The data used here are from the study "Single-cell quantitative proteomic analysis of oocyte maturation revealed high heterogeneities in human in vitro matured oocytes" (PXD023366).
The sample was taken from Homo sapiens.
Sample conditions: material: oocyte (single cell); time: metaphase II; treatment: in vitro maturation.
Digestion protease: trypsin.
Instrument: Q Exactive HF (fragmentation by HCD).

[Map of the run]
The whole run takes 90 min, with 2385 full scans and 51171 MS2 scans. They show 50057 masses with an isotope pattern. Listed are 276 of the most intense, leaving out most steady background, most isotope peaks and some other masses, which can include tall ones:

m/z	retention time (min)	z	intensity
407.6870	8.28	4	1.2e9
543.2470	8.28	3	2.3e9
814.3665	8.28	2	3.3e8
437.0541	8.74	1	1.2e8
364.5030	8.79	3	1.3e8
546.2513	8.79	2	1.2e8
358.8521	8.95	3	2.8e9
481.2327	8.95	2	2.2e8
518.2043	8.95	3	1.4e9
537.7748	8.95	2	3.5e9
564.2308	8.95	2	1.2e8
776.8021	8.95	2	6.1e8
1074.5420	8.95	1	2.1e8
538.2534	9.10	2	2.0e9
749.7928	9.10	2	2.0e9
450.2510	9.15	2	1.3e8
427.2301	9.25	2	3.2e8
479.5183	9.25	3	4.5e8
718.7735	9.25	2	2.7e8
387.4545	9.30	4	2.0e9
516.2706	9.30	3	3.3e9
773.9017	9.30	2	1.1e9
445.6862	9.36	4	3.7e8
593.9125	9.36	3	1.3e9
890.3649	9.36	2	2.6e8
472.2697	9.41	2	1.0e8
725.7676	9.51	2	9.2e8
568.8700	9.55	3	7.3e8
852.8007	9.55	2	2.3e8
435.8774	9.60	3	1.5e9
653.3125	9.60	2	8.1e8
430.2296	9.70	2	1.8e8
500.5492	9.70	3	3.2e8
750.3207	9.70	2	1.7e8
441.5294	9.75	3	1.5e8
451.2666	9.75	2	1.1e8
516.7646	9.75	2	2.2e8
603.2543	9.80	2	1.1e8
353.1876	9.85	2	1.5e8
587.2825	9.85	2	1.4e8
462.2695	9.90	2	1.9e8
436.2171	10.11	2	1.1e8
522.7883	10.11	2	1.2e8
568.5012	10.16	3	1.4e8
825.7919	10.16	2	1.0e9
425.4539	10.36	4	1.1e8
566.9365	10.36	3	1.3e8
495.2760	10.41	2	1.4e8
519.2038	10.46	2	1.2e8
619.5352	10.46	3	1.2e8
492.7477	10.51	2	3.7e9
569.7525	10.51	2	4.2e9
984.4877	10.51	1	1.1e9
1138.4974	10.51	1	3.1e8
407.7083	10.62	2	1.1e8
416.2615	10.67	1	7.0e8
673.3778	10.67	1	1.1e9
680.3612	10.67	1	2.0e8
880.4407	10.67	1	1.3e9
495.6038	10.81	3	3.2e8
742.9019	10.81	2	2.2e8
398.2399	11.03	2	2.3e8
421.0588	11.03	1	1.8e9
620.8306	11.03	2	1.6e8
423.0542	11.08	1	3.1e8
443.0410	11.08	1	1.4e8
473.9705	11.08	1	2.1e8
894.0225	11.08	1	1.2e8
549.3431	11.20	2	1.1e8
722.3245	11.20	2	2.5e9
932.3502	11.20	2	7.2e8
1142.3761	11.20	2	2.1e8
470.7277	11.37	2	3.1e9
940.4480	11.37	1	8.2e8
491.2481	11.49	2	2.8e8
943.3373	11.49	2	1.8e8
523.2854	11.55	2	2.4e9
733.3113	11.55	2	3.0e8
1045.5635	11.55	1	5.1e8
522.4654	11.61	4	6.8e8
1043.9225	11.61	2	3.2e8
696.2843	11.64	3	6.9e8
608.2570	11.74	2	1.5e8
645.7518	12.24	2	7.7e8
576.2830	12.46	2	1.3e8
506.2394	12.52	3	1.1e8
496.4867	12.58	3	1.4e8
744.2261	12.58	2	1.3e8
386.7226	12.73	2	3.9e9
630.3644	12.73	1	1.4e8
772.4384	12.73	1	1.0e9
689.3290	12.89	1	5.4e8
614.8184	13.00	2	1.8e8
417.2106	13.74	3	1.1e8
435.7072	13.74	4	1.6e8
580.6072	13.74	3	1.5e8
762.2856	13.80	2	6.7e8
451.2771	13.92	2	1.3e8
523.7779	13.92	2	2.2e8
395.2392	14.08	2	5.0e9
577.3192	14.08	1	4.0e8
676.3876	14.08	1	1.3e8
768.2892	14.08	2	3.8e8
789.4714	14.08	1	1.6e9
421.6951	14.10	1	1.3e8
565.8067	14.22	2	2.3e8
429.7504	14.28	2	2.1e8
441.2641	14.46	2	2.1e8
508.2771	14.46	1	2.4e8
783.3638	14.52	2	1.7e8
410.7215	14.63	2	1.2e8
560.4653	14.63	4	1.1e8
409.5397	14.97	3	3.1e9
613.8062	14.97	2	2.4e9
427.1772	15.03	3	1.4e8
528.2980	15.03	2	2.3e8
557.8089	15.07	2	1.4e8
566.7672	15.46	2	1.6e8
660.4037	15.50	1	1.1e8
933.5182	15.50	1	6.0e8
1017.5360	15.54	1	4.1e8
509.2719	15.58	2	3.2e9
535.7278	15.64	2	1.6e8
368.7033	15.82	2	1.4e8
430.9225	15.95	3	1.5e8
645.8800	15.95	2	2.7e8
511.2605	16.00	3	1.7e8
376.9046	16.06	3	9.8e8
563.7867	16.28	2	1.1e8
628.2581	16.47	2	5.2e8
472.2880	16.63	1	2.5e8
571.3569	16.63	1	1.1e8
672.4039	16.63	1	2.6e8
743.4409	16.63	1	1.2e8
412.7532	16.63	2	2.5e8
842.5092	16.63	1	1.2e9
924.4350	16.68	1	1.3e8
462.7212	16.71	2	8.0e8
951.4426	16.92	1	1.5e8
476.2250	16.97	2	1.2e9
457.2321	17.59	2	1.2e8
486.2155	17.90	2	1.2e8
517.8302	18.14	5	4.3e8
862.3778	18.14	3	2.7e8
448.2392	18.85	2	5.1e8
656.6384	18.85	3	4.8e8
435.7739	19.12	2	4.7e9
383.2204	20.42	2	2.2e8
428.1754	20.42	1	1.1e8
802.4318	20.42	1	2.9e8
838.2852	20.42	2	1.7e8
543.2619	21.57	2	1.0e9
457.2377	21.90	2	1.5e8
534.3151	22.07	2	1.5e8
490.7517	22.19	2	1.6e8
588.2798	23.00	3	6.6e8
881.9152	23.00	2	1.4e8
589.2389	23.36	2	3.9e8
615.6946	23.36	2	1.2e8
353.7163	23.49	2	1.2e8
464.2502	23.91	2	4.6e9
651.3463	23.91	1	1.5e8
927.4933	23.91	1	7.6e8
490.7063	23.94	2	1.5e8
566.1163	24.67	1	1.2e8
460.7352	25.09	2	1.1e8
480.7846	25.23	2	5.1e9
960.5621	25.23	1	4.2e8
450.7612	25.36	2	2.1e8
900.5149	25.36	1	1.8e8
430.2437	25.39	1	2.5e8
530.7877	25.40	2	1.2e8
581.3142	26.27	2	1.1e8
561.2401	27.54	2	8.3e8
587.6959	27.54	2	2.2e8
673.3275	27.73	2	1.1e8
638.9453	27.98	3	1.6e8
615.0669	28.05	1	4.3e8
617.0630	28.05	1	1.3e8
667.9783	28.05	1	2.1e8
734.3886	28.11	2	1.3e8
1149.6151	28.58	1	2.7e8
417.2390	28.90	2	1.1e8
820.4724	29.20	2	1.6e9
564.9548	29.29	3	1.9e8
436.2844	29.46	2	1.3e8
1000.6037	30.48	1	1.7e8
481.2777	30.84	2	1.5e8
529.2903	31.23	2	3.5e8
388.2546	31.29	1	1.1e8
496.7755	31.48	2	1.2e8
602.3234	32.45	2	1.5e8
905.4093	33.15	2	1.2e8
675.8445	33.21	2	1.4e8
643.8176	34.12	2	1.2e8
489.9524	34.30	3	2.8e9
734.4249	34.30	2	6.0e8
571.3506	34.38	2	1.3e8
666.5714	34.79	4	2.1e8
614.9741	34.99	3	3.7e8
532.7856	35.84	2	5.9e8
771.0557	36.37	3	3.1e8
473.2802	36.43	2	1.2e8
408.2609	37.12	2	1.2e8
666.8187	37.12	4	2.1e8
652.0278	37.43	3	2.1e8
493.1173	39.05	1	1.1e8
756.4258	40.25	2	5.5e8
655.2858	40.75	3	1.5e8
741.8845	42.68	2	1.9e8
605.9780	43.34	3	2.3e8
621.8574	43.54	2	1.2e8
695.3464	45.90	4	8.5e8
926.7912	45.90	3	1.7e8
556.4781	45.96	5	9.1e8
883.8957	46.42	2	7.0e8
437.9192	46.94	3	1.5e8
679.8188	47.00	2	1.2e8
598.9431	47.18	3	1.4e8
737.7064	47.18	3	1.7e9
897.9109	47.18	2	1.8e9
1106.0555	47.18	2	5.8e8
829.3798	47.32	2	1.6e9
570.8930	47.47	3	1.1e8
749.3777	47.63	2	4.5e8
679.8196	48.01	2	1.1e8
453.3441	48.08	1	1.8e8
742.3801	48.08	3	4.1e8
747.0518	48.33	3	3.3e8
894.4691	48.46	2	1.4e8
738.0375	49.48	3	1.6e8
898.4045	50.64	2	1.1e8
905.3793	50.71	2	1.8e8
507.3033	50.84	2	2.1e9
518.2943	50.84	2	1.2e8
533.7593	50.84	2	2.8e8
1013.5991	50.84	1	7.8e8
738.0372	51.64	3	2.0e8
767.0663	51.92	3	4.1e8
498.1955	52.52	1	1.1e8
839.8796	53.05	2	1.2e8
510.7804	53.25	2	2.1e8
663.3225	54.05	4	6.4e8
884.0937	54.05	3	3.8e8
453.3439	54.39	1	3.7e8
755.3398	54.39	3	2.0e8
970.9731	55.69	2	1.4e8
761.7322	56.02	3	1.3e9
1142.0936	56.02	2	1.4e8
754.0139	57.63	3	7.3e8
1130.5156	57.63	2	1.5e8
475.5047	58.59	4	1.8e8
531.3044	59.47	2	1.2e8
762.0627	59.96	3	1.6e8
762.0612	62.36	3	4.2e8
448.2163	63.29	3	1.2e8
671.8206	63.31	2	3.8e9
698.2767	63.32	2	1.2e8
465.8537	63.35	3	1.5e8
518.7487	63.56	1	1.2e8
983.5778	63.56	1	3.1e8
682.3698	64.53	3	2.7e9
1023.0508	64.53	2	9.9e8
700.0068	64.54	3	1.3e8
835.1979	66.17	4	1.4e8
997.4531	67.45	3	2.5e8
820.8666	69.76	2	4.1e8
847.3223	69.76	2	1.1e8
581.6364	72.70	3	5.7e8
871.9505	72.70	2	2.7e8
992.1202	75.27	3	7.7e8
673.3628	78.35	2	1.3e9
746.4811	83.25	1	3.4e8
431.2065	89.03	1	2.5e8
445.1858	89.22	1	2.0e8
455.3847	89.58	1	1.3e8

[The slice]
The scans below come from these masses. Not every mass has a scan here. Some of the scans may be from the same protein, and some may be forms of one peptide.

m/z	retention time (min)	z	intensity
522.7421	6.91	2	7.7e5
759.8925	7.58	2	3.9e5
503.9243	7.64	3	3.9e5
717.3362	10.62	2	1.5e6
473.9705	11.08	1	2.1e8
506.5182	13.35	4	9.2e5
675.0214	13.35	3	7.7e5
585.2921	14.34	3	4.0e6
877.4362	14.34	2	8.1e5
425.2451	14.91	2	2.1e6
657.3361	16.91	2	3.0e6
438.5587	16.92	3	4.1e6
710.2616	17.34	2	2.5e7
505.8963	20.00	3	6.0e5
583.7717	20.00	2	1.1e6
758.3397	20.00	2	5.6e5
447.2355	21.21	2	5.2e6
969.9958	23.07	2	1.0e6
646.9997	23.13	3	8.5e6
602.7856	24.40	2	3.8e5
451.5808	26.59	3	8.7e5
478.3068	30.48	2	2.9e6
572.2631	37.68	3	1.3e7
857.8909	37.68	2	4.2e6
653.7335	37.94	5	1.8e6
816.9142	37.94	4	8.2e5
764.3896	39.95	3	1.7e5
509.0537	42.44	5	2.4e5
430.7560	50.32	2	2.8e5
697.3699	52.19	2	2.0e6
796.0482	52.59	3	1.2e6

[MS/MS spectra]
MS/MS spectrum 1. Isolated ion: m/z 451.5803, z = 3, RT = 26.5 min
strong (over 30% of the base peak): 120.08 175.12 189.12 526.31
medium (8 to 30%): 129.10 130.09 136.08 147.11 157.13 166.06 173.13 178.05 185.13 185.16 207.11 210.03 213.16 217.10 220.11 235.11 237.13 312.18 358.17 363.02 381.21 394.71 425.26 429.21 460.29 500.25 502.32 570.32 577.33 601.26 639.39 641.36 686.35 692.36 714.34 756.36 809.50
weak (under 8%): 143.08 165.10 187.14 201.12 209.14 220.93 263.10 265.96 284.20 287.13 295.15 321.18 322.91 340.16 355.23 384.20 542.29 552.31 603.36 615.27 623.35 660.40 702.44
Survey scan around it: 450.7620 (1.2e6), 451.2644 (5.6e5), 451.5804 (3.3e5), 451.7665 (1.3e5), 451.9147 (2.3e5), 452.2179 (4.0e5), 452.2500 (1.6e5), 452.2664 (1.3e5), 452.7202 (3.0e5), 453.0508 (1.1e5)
Peptide call: VHFC(+57.02)GLLTLHR (prob. 99%)
Peak assignments:
175.12,y(1)+
312.18,y(2)+
425.26,y(3)+
526.31,y(4)+
639.39,y(5)+
809.50,y(7)+
237.13,b(2)+
384.20,b(3)+
601.26,b(5)+
714.34,b(6)+
295.15,y(2)-NH3+
209.14,a(2)+
686.35,a(6)+
284.20,GLL internal
120.08,imm F

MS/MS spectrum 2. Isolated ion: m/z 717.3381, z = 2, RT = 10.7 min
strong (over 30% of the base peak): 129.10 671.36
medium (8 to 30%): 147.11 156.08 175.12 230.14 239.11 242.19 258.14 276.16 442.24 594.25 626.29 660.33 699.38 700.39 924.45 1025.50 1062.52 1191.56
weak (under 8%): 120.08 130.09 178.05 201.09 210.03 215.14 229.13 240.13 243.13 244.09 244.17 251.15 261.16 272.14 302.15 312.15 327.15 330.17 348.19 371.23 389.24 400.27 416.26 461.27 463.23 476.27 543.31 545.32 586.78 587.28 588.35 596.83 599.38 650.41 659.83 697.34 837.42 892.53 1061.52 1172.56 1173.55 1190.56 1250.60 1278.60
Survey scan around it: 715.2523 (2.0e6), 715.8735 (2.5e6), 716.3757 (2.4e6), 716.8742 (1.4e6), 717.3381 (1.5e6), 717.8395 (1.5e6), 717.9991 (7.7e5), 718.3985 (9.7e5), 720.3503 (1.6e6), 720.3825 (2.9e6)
Peptide call: SSSFTSGEREPLH (prob. 90%)
Peak assignments:
156.08,y(1)+
837.42,y(7)+
924.45,y(8)+
1025.50,y(9)+
586.78,y(10)++
1278.60,b(12)+
251.15,y(2)-H2O+
244.09,b(3)-H2O+
1250.60,a(12)+
120.08,imm F

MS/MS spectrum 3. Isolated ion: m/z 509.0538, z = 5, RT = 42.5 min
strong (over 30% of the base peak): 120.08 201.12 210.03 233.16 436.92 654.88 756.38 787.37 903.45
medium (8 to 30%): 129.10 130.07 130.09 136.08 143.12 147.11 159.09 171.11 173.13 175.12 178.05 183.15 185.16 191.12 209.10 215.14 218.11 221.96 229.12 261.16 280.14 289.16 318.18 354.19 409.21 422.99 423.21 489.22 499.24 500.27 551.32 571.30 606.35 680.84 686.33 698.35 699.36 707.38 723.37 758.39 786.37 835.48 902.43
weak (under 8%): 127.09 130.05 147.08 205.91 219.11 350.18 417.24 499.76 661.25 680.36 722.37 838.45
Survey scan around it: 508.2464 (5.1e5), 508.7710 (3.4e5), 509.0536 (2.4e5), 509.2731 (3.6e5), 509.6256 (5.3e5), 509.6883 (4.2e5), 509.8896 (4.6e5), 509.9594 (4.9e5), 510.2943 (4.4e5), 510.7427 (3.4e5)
Peptide call: AHALSDETWGLVEC(+57.02)HPHLALER (prob. 90%)
Peak assignments:
175.12,y(1)+
417.24,y(3)+
835.48,y(7)+
680.84,y(11)++
209.10,b(2)+
280.14,b(3)+
159.09,imm W

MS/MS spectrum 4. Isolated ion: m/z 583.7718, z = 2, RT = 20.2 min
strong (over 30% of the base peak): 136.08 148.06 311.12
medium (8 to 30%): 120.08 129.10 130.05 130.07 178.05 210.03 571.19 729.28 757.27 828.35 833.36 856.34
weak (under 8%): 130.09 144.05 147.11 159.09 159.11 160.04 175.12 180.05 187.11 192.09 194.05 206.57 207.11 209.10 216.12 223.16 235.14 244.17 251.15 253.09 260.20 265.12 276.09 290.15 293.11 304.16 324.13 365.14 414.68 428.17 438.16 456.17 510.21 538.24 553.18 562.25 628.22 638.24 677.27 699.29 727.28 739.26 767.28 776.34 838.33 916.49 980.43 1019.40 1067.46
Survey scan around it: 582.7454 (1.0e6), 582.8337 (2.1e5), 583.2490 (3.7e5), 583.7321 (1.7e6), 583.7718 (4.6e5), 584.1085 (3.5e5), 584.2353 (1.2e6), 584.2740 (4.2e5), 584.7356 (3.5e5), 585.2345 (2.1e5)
Peptide call: VSFGVDEEER (prob. 90%)
Peak assignments:
175.12,y(1)+
304.16,y(2)+
562.25,y(4)+
677.27,y(5)+
776.34,y(6)+
833.36,y(7)+
980.43,y(8)+
1067.46,y(9)+
187.11,b(2)+
159.11,a(2)+
120.08,imm F

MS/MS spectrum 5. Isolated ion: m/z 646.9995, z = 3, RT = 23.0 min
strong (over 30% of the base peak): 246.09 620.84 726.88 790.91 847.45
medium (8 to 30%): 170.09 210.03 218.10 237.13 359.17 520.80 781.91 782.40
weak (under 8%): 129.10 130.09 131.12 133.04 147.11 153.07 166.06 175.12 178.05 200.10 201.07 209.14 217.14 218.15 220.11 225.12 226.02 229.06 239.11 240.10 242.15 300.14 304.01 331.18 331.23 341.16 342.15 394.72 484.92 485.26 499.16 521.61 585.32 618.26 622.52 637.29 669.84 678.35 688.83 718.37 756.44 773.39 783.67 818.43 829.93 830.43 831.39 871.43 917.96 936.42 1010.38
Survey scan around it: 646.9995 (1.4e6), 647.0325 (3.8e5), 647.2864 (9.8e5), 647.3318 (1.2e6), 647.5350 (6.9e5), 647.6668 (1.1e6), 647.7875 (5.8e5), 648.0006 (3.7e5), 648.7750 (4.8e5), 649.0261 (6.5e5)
Peptide call: NMIQPDAEQRPSAAALAR (prob. 99%)
Peak assignments:
175.12,y(1)+
756.44,y(8)+
520.80,y(10)++
585.32,y(11)++
620.84,y(12)++
678.35,y(13)++
726.88,y(14)++
790.91,y(15)++
847.45,y(16)++
246.09,b(2)+
359.17,b(3)+
669.84,y(13)-NH3++
718.37,y(14)-NH3++
781.91,y(15)-H2O++
782.40,y(15)-NH3++
229.06,b(2)-NH3+
341.16,b(3)-H2O+
342.15,b(3)-NH3+
218.10,a(2)+
331.18,a(3)+
242.15,IQ internal

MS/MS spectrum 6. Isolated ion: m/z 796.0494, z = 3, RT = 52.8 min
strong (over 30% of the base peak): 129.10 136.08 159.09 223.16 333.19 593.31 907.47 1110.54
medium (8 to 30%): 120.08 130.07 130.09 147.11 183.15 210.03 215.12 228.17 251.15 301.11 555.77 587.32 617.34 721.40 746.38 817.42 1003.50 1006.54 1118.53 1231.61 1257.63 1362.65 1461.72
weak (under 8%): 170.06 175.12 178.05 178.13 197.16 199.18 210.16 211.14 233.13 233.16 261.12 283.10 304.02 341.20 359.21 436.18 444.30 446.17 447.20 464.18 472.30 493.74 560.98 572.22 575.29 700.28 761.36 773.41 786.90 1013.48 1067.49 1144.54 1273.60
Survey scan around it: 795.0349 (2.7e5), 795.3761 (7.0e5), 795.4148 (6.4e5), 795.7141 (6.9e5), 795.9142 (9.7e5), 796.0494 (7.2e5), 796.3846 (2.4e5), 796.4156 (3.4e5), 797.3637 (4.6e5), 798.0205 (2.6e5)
Peptide call: HISEGCVFIYCQVGEKPYWK (prob. 90%)
Peak assignments:
147.11,y(1)+
333.19,y(2)+
593.31,y(4)+
721.40,y(5)+
907.47,y(7)+
1006.54,y(8)+
251.15,b(2)+
493.74,b(9)++
129.10,y(1)-H2O+
130.09,y(1)-NH3+
223.16,a(2)+
447.20,PYW internal
120.08,imm F
136.08,imm Y
159.09,imm W

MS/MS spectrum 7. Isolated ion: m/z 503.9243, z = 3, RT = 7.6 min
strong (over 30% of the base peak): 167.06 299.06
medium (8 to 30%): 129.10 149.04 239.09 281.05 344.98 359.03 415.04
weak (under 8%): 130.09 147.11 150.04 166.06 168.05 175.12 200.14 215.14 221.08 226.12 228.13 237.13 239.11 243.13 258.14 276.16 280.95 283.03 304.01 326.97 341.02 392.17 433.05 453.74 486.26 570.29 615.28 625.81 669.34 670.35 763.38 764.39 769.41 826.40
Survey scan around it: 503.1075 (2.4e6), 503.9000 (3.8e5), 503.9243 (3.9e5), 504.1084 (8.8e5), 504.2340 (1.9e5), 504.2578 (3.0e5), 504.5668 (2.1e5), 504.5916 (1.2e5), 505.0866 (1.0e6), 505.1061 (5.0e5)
Peptide call: LEQANKPSHLC(+57.02)GR (prob. 80%); or something unlisted (prob. 20%)
Peak assignments:
175.12,y(1)+
392.17,y(3)+
826.40,y(7)+
570.29,y(10)++
243.13,b(2)+
625.81,y(11)-NH3++
764.39,b(7)-NH3+
215.14,a(2)+

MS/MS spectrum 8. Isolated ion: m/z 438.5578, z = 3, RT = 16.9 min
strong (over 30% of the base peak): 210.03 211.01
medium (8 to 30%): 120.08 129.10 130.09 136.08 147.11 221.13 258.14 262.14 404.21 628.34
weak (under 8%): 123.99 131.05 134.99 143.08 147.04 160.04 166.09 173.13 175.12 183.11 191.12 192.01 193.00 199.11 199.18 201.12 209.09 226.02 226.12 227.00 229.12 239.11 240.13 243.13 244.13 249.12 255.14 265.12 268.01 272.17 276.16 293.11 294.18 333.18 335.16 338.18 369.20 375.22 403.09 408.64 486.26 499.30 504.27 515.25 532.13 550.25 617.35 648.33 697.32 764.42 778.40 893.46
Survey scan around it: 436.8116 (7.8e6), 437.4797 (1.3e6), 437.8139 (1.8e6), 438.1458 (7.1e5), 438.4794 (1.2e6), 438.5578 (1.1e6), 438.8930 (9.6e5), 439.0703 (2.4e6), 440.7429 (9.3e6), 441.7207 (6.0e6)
Peptide call: YEKEFLEVEK (prob. 99%)
Peak assignments:
147.11,y(1)+
276.16,y(2)+
375.22,y(3)+
504.27,y(4)+
617.35,y(5)+
764.42,y(6)+
893.46,y(7)+
293.11,b(2)+
550.25,b(4)+
697.32,b(5)+
129.10,y(1)-H2O+
130.09,y(1)-NH3+
258.14,y(2)-H2O+
486.26,y(4)-H2O+
265.12,a(2)+
120.08,imm F
136.08,imm Y

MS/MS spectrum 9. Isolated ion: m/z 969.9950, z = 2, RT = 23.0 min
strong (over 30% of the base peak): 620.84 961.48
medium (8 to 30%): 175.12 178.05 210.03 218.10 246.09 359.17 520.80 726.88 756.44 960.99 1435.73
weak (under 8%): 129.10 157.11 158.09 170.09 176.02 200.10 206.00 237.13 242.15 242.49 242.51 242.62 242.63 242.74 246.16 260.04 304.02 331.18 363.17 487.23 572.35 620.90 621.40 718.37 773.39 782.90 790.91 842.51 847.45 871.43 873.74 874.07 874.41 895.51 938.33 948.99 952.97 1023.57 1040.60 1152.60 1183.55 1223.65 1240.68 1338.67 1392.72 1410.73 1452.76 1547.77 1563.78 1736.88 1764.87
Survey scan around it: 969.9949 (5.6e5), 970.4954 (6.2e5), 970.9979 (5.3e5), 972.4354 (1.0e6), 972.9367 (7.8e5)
The same neutral mass as scan 5, in a different charge state and at about the same time. The peaks in common include scan 5's b(3)+, y(1)+, y(8)+, y(10)++, y(12)++, y(14)++, y(15)++ and y(16)++.
Peptide call: NMIQPDAEQRPSAAALAR (prob. 99%)
Peak assignments:
175.12,y(1)+
246.16,y(2)+
572.35,y(6)+
756.44,y(8)+
1040.60,y(10)+
520.80,y(10)++
1240.68,y(12)+
620.84,y(12)++
1452.76,y(14)+
726.88,y(14)++
790.91,y(15)++
847.45,y(16)++
246.09,b(2)+
359.17,b(3)+
487.23,b(4)+
1183.55,b(10)+
1764.87,b(17)+
157.11,y(1)-H2O+
158.09,y(1)-NH3+
895.51,y(9)-NH3+
1023.57,y(10)-NH3+
1152.60,y(11)-NH3+
1223.65,y(12)-NH3+
1338.67,y(13)-NH3+
1435.73,y(14)-NH3+
718.37,y(14)-NH3++
1563.78,y(15)-NH3+
218.10,a(2)+
331.18,a(3)+
1736.88,a(17)+
960.99,parent-H2O++
961.48,parent-NH3++
242.15,IQ internal

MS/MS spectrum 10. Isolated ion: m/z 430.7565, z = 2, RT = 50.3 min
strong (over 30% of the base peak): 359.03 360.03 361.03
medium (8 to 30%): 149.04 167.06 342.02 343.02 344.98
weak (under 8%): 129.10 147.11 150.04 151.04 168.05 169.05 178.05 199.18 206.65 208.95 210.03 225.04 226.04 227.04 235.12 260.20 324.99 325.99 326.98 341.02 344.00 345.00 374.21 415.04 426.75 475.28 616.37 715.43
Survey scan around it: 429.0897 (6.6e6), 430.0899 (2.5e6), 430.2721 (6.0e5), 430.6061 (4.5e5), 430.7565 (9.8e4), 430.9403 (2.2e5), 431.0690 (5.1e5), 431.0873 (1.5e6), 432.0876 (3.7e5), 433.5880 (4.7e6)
Peptide call: LPFLWGK (prob. 90%)
Peak assignments:
147.11,y(1)+
374.21,y(6)++
129.10,y(1)-H2O+

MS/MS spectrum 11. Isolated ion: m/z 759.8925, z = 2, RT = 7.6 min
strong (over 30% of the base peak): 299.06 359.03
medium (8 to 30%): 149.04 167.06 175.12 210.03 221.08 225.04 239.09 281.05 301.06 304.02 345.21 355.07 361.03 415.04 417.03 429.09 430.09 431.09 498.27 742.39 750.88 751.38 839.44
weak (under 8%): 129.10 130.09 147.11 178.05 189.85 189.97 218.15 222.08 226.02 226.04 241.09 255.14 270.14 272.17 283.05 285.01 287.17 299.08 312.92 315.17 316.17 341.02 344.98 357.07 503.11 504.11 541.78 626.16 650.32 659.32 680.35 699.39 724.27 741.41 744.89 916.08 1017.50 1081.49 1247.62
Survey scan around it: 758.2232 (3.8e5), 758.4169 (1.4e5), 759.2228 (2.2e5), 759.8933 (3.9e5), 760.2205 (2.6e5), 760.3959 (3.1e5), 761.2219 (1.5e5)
Peptide call: ALHSDRPPSASQPR (prob. 90%)
Peak assignments:
175.12,y(1)+
272.17,y(2)+
742.39,y(7)+
839.44,y(8)+
498.27,y(9)++
680.35,b(6)+
1247.62,b(12)+
255.14,y(2)-NH3+
659.32,y(12)-NH3++
750.88,parent-H2O++
751.38,parent-NH3++

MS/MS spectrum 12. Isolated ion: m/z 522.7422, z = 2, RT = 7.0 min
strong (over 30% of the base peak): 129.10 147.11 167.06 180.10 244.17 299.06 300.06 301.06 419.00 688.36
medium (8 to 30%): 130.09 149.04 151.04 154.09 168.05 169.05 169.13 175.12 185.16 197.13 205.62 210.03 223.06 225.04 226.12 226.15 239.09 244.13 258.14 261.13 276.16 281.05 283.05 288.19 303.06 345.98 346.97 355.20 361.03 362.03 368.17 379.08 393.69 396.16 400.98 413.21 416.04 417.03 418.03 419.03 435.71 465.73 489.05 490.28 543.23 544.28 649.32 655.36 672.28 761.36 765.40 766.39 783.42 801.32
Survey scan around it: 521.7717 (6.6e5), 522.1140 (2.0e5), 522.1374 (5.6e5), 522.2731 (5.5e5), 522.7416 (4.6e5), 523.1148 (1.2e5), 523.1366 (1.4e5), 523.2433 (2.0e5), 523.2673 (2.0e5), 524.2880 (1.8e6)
Peptide call: SGNHFEEPK (prob. 99%)
Peak assignments:
147.11,y(1)+
244.17,y(2)+
649.32,y(5)+
393.69,y(6)++
396.16,b(4)+
543.23,b(5)+
672.28,b(6)+
801.32,b(7)+
129.10,y(1)-H2O+
130.09,y(1)-NH3+
226.15,y(2)-H2O+
355.20,y(3)-H2O+
368.17,a(4)+

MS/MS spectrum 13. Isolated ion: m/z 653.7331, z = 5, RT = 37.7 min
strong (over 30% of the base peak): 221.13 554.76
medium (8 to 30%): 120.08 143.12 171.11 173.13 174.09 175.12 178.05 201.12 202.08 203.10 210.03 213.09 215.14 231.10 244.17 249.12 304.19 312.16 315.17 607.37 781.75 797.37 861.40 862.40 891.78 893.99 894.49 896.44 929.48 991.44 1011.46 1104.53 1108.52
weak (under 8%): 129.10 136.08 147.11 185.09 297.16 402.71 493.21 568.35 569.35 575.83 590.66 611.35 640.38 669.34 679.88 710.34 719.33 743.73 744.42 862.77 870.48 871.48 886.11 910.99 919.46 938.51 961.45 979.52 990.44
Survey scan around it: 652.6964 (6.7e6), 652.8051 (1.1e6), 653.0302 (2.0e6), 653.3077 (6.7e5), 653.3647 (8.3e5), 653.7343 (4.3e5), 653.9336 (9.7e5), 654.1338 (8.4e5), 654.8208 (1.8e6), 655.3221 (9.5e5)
Peptide call: TFTELSNENSALHEVYAHAVLGHHPHVVR (prob. 99%)
Peak assignments:
175.12,y(1)+
607.37,y(5)+
304.19,y(5)++
744.42,y(6)+
938.51,y(8)+
575.83,y(10)++
611.35,y(11)++
679.88,y(12)++
910.99,y(16)++
979.52,y(17)++
743.73,y(20)+++
781.75,y(21)+++
862.77,y(23)+++
891.78,y(24)+++
929.48,y(25)+++
249.12,b(2)+
221.13,a(2)+
297.16,LSN-H2O internal
315.17,LSN internal
120.08,imm F
136.08,imm Y

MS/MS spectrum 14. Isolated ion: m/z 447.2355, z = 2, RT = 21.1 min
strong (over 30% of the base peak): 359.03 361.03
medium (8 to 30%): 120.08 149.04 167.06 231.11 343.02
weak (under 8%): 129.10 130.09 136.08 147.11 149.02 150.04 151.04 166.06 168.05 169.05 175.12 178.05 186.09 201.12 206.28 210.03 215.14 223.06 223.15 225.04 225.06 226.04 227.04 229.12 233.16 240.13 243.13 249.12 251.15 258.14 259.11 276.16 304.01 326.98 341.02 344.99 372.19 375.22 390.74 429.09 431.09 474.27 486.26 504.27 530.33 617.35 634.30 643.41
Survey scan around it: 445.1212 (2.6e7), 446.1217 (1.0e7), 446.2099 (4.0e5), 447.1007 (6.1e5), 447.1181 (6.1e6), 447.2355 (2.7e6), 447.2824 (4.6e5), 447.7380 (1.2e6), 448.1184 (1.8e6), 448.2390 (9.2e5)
Relative to scan 8, the neutral mass is about 420.20 Da lighter. Recurring here: that scan's y(1)+, y(2)+, y(3)+, y(4)+ and y(5)+.
Peptide call: EFLEVEK (prob. 99%)
Peak assignments:
147.11,y(1)+
276.16,y(2)+
375.22,y(3)+
504.27,y(4)+
617.35,y(5)+
129.10,y(1)-H2O+
130.09,y(1)-NH3+
258.14,y(2)-H2O+
486.26,y(4)-H2O+
259.11,b(2)-H2O+
372.19,b(3)-H2O+
249.12,a(2)+
120.08,imm F

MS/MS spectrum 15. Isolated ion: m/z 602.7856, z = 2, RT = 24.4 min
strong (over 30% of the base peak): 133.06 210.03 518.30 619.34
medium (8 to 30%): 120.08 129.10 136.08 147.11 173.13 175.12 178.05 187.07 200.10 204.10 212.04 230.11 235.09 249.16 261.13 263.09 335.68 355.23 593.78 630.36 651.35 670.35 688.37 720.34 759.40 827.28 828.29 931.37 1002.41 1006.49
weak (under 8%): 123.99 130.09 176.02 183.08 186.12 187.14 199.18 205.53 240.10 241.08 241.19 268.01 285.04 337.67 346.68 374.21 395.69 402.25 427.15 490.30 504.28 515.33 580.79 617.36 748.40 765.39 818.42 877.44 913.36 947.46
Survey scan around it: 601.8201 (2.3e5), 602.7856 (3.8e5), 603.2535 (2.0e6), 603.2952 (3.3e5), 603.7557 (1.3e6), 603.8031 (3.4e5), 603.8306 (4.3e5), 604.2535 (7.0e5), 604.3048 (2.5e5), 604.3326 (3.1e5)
Peptide call: QEEGMDLINR (prob. 90%)
Peak assignments:
175.12,y(1)+
402.25,y(3)+
515.33,y(4)+
630.36,y(5)+
818.42,y(7)+
947.46,y(8)+
240.10,b(2)-H2O+
241.08,b(2)-NH3+
427.15,b(4)-NH3+
230.11,a(2)+
593.78,parent-H2O++

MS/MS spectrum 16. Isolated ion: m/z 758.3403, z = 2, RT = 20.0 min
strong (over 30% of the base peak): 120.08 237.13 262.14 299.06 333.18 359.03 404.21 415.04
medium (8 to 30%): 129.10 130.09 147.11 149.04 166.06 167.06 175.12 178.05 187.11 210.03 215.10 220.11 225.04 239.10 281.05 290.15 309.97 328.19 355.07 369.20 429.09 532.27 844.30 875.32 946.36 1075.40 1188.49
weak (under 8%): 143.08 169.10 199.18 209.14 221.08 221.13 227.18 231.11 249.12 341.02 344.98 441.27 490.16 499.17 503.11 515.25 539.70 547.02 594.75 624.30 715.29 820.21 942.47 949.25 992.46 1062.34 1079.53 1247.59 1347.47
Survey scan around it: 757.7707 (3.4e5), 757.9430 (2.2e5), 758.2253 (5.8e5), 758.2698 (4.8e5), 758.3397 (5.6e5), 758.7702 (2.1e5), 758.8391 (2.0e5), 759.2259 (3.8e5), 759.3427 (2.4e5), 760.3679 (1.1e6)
Peptide call: DVLLEAC(+57.02)C(+57.02)ADGHR (prob. 99%)
Peak assignments:
175.12,y(1)+
369.20,y(3)+
715.29,y(6)+
875.32,y(7)+
946.36,y(8)+
1075.40,y(9)+
1188.49,y(10)+
594.75,y(10)++
215.10,b(2)+
328.19,b(3)+
441.27,b(4)+
187.11,a(2)+

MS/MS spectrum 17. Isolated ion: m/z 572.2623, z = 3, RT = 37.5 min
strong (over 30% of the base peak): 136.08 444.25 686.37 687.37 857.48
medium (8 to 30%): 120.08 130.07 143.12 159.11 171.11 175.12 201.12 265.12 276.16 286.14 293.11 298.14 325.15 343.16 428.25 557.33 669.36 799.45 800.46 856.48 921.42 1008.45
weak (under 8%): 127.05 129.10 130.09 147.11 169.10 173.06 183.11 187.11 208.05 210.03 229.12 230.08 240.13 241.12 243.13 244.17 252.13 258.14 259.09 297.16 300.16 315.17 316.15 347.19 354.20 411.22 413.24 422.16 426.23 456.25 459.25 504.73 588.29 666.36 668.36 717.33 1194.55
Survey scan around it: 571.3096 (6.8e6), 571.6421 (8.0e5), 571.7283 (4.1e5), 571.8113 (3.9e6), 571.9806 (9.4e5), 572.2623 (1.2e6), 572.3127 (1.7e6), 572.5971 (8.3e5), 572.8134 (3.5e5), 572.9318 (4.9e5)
Peptide call: YEEVSVSGFEEFHR (prob. 99%)
Peak assignments:
175.12,y(1)+
459.25,y(3)+
588.29,y(4)+
717.33,y(5)+
921.42,y(7)+
1008.45,y(8)+
504.73,y(8)++
1194.55,y(10)+
293.11,b(2)+
422.16,b(3)+
265.12,a(2)+
298.14,EVS-H2O internal
316.15,EVS internal
120.08,imm F
136.08,imm Y

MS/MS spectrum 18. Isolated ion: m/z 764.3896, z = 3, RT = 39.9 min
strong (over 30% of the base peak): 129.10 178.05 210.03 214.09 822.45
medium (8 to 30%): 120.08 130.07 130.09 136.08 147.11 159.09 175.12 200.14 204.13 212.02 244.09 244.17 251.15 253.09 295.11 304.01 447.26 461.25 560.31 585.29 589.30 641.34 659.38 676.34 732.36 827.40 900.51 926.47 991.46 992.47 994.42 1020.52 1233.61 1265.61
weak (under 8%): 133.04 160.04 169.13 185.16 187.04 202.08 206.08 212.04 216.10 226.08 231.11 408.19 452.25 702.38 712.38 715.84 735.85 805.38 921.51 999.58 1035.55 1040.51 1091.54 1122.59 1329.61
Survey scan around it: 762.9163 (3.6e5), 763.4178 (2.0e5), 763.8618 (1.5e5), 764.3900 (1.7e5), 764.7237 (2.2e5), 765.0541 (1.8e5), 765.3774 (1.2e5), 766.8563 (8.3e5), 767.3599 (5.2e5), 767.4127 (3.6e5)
Peptide call: HLQYVADVNESNVYVVTQGR (prob. 99%)
Peak assignments:
175.12,y(1)+
461.25,y(4)+
560.31,y(5)+
659.38,y(6)+
822.45,y(7)+
921.51,y(8)+
1035.55,y(9)+
1122.59,y(10)+
251.15,b(2)+
641.34,b(5)+
712.38,b(6)+
827.40,b(7)+
926.47,b(8)+
1040.51,b(9)+
585.29,b(10)++
452.25,y(8)-H2O++
1233.61,y(11)-H2O+
136.08,imm Y

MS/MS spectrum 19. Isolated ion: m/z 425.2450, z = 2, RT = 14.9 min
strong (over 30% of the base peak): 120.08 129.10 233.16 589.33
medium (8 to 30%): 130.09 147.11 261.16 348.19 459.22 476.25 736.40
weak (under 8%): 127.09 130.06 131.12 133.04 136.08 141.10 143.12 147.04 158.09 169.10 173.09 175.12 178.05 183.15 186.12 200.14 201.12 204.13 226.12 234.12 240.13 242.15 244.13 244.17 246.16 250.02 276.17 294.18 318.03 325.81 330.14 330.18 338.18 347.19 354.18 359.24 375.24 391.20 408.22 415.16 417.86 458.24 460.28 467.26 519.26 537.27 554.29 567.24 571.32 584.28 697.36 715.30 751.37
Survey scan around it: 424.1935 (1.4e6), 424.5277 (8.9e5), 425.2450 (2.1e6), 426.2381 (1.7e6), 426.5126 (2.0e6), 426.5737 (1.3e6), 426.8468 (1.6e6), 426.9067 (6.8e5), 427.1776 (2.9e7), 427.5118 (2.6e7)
Peptide call: LFLQSGGK (prob. 99%)
Peak assignments:
147.11,y(1)+
204.13,y(2)+
348.19,y(4)+
476.25,y(5)+
736.40,y(7)+
261.16,b(2)+
589.33,b(5)+
129.10,y(1)-H2O+
130.09,y(1)-NH3+
186.12,y(2)-H2O+
244.13,y(3)-NH3+
330.18,y(4)-H2O+
458.24,y(5)-H2O+
459.22,y(5)-NH3+
571.32,b(5)-H2O+
233.16,a(2)+
242.15,LQ internal
330.14,QSGG internal
120.08,imm F

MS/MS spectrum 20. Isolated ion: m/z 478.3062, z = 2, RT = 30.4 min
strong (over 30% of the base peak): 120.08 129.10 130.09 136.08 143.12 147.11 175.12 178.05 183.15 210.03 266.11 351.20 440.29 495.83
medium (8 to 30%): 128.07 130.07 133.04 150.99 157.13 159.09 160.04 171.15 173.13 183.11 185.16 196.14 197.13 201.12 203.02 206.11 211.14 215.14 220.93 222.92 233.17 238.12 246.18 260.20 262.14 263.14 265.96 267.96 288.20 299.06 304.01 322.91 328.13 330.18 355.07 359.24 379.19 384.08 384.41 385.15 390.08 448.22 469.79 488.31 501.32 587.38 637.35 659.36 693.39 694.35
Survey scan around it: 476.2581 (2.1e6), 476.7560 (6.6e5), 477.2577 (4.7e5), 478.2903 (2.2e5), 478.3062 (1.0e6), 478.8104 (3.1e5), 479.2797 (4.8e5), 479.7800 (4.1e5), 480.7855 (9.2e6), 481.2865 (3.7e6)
Peptide call: KQVVAAALR (prob. 90%)
Peak assignments:
175.12,y(1)+
288.20,y(2)+
359.24,y(3)+
501.32,y(5)+
469.79,parent-NH3++

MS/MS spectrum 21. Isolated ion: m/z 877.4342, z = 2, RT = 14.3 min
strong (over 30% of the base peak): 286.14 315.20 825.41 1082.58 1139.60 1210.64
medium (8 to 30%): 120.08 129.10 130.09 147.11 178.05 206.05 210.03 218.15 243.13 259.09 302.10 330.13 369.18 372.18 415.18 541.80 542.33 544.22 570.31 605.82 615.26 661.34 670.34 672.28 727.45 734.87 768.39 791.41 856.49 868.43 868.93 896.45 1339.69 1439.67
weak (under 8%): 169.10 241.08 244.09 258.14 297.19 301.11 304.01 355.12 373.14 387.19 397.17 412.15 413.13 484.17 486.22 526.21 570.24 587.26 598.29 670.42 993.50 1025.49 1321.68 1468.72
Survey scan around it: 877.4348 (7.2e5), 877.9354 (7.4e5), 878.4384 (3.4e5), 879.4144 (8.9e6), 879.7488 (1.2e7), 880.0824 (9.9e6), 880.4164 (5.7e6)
Peptide call: GDLEEAGPEEGKGGLPAK (prob. 99%)
Peak assignments:
147.11,y(1)+
218.15,y(2)+
315.20,y(3)+
542.33,y(6)+
670.42,y(7)+
727.45,y(8)+
856.49,y(9)+
1082.58,y(11)+
541.80,y(11)++
1139.60,y(12)+
570.31,y(12)++
1210.64,y(13)+
605.82,y(13)++
1339.69,y(14)+
670.34,y(14)++
1468.72,y(15)+
734.87,y(15)++
791.41,y(16)++
286.14,b(3)+
415.18,b(4)+
544.22,b(5)+
615.26,b(6)+
672.28,b(7)+
1439.67,b(15)+
129.10,y(1)-H2O+
130.09,y(1)-NH3+
297.19,y(3)-H2O+
1321.68,y(14)-H2O+
661.34,y(14)-H2O++
397.17,b(4)-H2O+
526.21,b(5)-H2O+
258.14,a(3)+
387.19,a(4)+
587.26,a(6)+
868.43,parent-H2O++
868.93,parent-NH3++
169.10,PA internal
241.08,EE-H2O internal
243.13,LE internal
259.09,EE internal
330.13,EEA internal
372.18,LEE internal
598.29,PEEGKG internal

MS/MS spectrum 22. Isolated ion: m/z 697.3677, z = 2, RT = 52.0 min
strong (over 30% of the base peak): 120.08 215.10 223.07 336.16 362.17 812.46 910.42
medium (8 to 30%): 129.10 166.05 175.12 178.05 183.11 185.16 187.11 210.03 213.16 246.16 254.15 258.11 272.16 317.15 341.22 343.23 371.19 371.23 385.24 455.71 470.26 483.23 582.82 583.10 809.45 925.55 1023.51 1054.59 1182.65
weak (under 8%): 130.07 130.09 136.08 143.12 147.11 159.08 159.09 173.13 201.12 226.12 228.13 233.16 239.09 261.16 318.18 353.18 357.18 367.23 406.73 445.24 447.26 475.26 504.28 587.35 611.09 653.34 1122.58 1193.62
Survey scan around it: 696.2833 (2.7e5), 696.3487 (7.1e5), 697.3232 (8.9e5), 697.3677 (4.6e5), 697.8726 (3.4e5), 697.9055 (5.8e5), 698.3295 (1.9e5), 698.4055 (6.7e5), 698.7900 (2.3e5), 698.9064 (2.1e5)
Peptide call: VTAVIPC(+57.02)FPYAR (prob. 99%)
Peak assignments:
175.12,y(1)+
246.16,y(2)+
653.34,y(5)+
910.42,y(7)+
455.71,y(7)++
1023.51,y(8)+
1122.58,y(9)+
1193.62,y(10)+
201.12,b(2)+
272.16,b(3)+
371.23,b(4)+
183.11,b(2)-H2O+
254.15,b(3)-H2O+
173.13,a(2)+
343.23,a(4)+
385.24,TAVI internal
120.08,imm F
136.08,imm Y
Further peaks fit a co-eluting peptide: IVQELPQLLDAR [z=2] - b(2)+ 213.16, b(3)+ 341.22, b(4)+ 470.26, y(5)+ 587.35, y(7)+ 812.46, y(8)+ 925.55, y(9)+ 1054.59, y(10)+ 1182.65

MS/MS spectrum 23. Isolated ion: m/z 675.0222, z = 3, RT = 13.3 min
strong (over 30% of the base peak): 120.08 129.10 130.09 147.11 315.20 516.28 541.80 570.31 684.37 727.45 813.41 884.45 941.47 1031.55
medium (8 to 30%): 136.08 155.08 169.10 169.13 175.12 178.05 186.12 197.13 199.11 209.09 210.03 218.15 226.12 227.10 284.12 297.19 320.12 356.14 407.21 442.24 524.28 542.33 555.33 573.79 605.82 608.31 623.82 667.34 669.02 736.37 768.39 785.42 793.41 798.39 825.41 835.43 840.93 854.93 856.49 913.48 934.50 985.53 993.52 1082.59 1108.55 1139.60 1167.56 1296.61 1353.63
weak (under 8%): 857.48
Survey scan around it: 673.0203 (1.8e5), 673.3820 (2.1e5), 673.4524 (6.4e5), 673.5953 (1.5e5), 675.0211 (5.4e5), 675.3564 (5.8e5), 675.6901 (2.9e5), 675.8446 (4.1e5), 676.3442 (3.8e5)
Compared with scan 21, the neutral mass is about 269.19 Da heavier. Recurring here: scan 21's y(6)+, y(8)+, y(9)+, y(11)+, y(11)++, y(12)+, y(12)++ and y(13)++. Shifted by that mass: scan 21's b(3)+ to 555.33 (b(5)+ here), b(4)+ to 684.37 (b(6)+ here), b(5)+ to 813.41 (b(7)+ here), b(6)+ to 884.45 (b(8)+ here), b(7)+ to 941.47 (b(9)+ here).
Peptide call: IRGDLEEAGPEEGKGGLPAK (prob. 99%)
Peak assignments:
147.11,y(1)+
218.15,y(2)+
315.20,y(3)+
542.33,y(6)+
727.45,y(8)+
856.49,y(9)+
985.53,y(10)+
1082.59,y(11)+
541.80,y(11)++
1139.60,y(12)+
570.31,y(12)++
605.82,y(13)++
442.24,b(4)+
555.33,b(5)+
684.37,b(6)+
813.41,b(7)+
407.21,b(7)++
884.45,b(8)+
941.47,b(9)+
1167.56,b(11)+
1296.61,b(12)+
1353.63,b(13)+
798.39,b(16)++
854.93,b(17)++
129.10,y(1)-H2O+
130.09,y(1)-NH3+
297.19,y(3)-H2O+
667.34,b(6)-NH3+
785.42,a(7)+
913.48,a(9)+
669.02,parent-H2O+++
155.08,GP internal
169.10,PA internal
186.12,GK internal
199.11,PE-CO internal
209.09,PE-H2O internal
226.12,AGP internal
227.10,PE internal
284.12,GPE internal
356.14,PEE internal

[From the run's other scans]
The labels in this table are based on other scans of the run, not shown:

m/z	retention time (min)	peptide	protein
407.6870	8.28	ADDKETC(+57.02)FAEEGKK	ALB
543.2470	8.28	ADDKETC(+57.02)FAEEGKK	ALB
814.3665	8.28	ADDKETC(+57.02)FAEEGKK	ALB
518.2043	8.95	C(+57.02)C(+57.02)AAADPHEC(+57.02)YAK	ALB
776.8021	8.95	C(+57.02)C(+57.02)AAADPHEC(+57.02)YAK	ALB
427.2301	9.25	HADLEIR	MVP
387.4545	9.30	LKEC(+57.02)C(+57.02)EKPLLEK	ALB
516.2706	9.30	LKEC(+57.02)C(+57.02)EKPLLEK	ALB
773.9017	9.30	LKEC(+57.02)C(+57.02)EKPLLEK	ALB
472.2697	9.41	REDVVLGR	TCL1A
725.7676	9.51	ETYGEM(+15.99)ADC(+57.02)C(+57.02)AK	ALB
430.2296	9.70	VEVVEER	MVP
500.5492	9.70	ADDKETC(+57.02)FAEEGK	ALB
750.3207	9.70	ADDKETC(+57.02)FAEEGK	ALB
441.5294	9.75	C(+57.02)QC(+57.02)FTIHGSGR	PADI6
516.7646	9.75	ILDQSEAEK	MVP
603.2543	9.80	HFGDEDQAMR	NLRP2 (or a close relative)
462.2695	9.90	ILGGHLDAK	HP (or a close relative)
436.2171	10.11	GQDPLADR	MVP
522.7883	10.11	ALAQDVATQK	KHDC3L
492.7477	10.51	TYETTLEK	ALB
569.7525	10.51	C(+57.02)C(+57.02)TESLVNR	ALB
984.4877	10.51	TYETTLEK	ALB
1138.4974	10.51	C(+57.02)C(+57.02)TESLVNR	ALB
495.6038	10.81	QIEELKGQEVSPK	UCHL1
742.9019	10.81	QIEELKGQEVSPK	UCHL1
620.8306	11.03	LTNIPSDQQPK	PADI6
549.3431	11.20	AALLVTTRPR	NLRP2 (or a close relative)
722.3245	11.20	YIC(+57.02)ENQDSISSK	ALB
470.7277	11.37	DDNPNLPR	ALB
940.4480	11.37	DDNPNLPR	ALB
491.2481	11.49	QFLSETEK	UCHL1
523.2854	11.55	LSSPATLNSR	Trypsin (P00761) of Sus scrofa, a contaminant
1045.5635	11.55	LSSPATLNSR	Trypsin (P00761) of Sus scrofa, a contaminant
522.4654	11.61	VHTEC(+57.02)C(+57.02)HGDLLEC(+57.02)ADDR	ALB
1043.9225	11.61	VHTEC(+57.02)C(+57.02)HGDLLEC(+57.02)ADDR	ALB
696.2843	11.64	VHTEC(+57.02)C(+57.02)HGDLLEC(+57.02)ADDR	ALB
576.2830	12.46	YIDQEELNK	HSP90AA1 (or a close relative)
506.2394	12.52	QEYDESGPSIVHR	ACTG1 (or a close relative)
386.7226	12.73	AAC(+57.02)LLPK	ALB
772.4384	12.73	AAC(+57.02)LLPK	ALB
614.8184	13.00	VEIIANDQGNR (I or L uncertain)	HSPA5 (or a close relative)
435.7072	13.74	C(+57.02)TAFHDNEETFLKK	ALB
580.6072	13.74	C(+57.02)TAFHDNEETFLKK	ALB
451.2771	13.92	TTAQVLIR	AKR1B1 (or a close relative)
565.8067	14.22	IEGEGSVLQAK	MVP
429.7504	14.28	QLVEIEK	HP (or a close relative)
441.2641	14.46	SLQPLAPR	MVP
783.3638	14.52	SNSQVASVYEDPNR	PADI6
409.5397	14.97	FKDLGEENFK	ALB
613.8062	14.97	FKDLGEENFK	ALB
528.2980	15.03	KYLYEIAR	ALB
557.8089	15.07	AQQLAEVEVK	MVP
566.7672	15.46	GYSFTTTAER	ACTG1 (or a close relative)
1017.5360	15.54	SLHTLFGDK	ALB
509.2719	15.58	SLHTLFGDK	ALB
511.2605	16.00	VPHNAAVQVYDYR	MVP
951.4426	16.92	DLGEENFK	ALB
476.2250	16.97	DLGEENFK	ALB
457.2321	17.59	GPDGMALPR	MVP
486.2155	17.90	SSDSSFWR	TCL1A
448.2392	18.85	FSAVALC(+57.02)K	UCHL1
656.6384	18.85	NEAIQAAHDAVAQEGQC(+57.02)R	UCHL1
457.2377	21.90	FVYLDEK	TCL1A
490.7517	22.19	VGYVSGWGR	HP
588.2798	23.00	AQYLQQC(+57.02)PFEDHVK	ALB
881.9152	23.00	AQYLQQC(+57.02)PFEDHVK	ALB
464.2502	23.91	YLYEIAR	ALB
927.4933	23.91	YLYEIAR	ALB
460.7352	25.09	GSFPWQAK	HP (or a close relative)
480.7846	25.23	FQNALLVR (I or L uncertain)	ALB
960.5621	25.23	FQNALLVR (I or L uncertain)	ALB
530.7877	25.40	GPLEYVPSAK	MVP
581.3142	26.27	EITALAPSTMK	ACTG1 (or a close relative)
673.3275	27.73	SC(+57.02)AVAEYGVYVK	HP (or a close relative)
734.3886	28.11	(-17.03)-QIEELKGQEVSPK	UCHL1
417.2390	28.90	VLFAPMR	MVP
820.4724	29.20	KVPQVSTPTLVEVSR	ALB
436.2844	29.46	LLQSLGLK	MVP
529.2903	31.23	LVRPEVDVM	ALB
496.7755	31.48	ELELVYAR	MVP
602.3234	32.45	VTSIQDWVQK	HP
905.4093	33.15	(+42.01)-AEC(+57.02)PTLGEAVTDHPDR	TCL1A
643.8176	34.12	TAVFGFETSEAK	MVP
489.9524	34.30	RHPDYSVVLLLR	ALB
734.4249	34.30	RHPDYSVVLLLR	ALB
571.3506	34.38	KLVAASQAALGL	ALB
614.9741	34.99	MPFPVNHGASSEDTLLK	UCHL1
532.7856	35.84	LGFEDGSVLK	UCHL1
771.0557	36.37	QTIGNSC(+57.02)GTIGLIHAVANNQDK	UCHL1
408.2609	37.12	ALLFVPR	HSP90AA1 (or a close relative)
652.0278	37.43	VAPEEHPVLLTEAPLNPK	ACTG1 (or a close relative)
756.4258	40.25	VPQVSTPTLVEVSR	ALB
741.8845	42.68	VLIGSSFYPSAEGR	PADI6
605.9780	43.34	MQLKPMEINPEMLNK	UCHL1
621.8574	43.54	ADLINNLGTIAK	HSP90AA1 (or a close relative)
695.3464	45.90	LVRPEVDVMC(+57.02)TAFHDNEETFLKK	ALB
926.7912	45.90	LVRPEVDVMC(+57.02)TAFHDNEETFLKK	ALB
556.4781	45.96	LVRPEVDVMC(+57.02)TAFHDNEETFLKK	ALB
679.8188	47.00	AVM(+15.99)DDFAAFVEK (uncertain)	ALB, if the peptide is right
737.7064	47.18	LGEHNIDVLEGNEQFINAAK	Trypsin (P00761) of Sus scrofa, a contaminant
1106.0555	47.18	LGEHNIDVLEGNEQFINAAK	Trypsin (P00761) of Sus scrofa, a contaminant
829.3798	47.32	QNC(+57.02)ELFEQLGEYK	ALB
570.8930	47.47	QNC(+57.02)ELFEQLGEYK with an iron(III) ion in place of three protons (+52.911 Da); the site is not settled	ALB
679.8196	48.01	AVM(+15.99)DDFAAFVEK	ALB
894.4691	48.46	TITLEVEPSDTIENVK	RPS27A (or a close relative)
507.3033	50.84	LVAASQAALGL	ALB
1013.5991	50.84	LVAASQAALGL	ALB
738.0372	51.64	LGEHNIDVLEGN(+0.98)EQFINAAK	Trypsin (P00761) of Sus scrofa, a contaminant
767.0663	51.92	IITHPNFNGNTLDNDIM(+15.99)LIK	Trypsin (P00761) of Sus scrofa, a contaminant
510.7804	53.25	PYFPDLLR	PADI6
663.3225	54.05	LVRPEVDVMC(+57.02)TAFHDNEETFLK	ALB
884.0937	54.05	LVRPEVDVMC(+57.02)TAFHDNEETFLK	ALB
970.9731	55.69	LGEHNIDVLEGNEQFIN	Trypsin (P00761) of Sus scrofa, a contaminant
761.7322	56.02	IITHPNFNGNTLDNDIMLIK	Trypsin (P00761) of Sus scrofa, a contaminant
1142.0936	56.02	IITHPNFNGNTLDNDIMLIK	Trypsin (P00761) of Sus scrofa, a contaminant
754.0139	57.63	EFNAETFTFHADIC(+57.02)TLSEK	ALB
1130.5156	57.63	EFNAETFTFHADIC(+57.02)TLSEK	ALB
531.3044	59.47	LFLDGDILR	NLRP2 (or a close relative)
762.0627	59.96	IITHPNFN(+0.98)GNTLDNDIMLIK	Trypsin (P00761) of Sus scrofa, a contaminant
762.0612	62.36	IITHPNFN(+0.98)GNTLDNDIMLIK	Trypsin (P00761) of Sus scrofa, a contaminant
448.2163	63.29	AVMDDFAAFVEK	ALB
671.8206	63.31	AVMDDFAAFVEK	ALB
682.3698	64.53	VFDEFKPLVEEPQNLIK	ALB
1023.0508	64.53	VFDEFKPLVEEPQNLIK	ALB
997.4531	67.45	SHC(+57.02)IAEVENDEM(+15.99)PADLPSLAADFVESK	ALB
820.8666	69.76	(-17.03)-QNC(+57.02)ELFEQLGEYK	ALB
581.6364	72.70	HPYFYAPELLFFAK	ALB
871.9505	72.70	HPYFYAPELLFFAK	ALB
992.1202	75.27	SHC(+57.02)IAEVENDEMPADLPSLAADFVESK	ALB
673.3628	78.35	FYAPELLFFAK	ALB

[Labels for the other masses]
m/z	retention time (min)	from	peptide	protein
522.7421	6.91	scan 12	SGNHFEEPK	WEE2
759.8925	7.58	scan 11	ALHSDRPPSASQPR	VWA5A
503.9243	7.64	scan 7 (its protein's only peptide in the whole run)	LEQANKPSHLC(+57.02)GR (uncertain)	UBR2, if the peptide is right (rests on one peptide)
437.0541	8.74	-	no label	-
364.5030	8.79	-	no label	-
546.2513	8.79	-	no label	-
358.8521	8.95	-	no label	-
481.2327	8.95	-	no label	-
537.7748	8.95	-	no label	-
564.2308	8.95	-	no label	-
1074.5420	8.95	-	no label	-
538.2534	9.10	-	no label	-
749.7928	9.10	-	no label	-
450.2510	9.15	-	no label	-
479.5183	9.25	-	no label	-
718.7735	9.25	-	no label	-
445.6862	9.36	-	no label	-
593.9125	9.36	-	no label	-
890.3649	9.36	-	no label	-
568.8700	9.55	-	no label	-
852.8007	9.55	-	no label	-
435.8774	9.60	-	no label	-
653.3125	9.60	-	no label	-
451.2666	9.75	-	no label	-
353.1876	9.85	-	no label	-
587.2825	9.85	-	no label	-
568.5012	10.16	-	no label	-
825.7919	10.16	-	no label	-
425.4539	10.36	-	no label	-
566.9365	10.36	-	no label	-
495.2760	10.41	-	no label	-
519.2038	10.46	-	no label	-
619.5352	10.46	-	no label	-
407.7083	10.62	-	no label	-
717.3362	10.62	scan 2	SSSFTSGEREPLH	WEE2
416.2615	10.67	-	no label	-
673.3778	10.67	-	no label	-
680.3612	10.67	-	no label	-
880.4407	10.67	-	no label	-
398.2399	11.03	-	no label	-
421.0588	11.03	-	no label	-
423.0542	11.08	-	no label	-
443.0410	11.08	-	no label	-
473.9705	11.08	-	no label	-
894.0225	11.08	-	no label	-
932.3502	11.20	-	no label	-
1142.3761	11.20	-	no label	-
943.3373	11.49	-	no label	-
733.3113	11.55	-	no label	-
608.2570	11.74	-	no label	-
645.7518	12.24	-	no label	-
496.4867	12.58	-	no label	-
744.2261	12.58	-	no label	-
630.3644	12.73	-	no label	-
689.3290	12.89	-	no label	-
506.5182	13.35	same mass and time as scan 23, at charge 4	IRGDLEEAGPEEGKGGLPAK	WEE2
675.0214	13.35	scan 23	IRGDLEEAGPEEGKGGLPAK	WEE2
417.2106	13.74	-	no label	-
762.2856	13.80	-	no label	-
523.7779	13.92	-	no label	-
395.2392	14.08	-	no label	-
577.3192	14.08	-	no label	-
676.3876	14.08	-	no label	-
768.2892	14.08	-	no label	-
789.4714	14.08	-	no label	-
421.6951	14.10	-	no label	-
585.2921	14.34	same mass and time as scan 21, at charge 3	GDLEEAGPEEGKGGLPAK	WEE2
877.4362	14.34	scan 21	GDLEEAGPEEGKGGLPAK	WEE2
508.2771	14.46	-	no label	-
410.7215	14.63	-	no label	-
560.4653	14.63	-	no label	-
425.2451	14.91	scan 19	LFLQSGGK	WEE2
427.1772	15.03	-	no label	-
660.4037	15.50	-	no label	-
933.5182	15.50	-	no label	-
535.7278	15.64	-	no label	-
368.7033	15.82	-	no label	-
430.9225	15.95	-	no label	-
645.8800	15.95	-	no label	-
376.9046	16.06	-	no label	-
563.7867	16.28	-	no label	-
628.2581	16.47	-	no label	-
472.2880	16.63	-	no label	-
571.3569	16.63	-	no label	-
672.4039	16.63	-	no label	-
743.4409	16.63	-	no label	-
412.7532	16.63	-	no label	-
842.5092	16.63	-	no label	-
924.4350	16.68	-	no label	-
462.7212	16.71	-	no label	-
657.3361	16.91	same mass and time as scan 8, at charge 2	YEKEFLEVEK	WEE2
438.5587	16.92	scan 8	YEKEFLEVEK	WEE2
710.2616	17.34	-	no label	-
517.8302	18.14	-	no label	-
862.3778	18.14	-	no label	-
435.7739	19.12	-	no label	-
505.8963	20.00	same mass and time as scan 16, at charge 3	DVLLEAC(+57.02)C(+57.02)ADGHR	FBLN1 (or a close relative)
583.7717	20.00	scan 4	VSFGVDEEER	CHCHD6
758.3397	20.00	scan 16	DVLLEAC(+57.02)C(+57.02)ADGHR	FBLN1 (or a close relative)
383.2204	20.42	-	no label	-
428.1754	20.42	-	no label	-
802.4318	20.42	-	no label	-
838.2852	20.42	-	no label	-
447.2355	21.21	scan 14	EFLEVEK	WEE2
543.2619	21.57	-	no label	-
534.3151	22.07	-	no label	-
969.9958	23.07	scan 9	NMIQPDAEQRPSAAALAR	WEE2
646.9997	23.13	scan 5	NMIQPDAEQRPSAAALAR	WEE2
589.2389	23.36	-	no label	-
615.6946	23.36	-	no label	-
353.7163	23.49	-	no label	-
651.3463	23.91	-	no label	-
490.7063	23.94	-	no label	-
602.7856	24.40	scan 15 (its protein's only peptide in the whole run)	QEEGMDLINR	PABIR1 (rests on one peptide)
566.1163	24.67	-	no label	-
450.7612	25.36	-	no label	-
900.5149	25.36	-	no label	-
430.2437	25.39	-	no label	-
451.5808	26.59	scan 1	VHFC(+57.02)GLLTLHR	VWA5A
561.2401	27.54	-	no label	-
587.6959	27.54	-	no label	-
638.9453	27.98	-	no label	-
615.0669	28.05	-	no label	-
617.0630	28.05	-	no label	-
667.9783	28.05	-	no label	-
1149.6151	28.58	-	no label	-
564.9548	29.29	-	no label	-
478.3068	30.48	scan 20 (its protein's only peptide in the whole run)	KQVVAAALR	PLA2G4B (or a close relative) (rests on one peptide)
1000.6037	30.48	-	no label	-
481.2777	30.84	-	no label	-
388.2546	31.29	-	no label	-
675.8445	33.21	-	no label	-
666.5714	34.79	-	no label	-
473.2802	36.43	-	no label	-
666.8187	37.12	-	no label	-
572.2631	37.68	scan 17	YEEVSVSGFEEFHR	TXNDC17
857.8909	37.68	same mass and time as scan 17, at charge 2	YEEVSVSGFEEFHR	TXNDC17
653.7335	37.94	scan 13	TFTELSNENSALHEVYAHAVLGHHPHVVR	WEE2
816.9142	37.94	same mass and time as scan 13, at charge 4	TFTELSNENSALHEVYAHAVLGHHPHVVR	WEE2
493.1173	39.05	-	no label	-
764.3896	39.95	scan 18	HLQYVADVNESNVYVVTQGR	GRB7
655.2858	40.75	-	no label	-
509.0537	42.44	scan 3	AHALSDETWGLVEC(+57.02)HPHLALER	GRB7
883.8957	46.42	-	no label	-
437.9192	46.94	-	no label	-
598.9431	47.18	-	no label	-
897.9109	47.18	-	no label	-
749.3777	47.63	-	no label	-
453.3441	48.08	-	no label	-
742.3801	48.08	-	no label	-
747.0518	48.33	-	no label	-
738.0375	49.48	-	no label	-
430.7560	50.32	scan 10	LPFLWGK	ZSWIM3
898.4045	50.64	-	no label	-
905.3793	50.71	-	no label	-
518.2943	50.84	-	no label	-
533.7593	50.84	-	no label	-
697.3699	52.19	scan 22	VTAVIPC(+57.02)FPYAR	PRPS1 (or a close relative)
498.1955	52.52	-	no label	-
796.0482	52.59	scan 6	HISEGCVFIYCQVGEKPYWK	TXNDC17
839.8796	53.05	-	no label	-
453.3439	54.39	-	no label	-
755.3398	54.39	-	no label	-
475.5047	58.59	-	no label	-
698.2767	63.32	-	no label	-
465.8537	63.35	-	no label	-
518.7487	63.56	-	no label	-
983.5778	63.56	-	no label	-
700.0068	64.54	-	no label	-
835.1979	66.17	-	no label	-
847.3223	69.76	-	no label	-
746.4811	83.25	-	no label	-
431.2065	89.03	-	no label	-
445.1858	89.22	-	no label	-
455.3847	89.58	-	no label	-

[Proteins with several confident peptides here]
- Scans 1 and 11: 2 peptides of von Willebrand factor A domain-containing protein 5A (VWA5A, O00534). These scans cover residues 2-12 and 631-644 of its 786 residues.
- Scans 2, 5, 8, 9, 12, 13, 14, 19, 21 and 23: 9 peptides of Wee1-like protein kinase 2 (WEE2, P0C1S8). These scans cover residues 166-173, 176-195, 208-217, 246-274, 307-315, 465-482 and 555-567 of its 567 residues.
- Scans 3 and 18: 2 peptides of Growth factor receptor-bound protein 7 (GRB7, Q14451). These scans cover residues 135-156 and 271-290 of its 532 residues.
- Scans 6 and 17: 2 peptides of Thioredoxin domain-containing protein 17 (TXNDC17, Q9BRA2). These scans cover residues 4-17 and 59-78 of its 123 residues.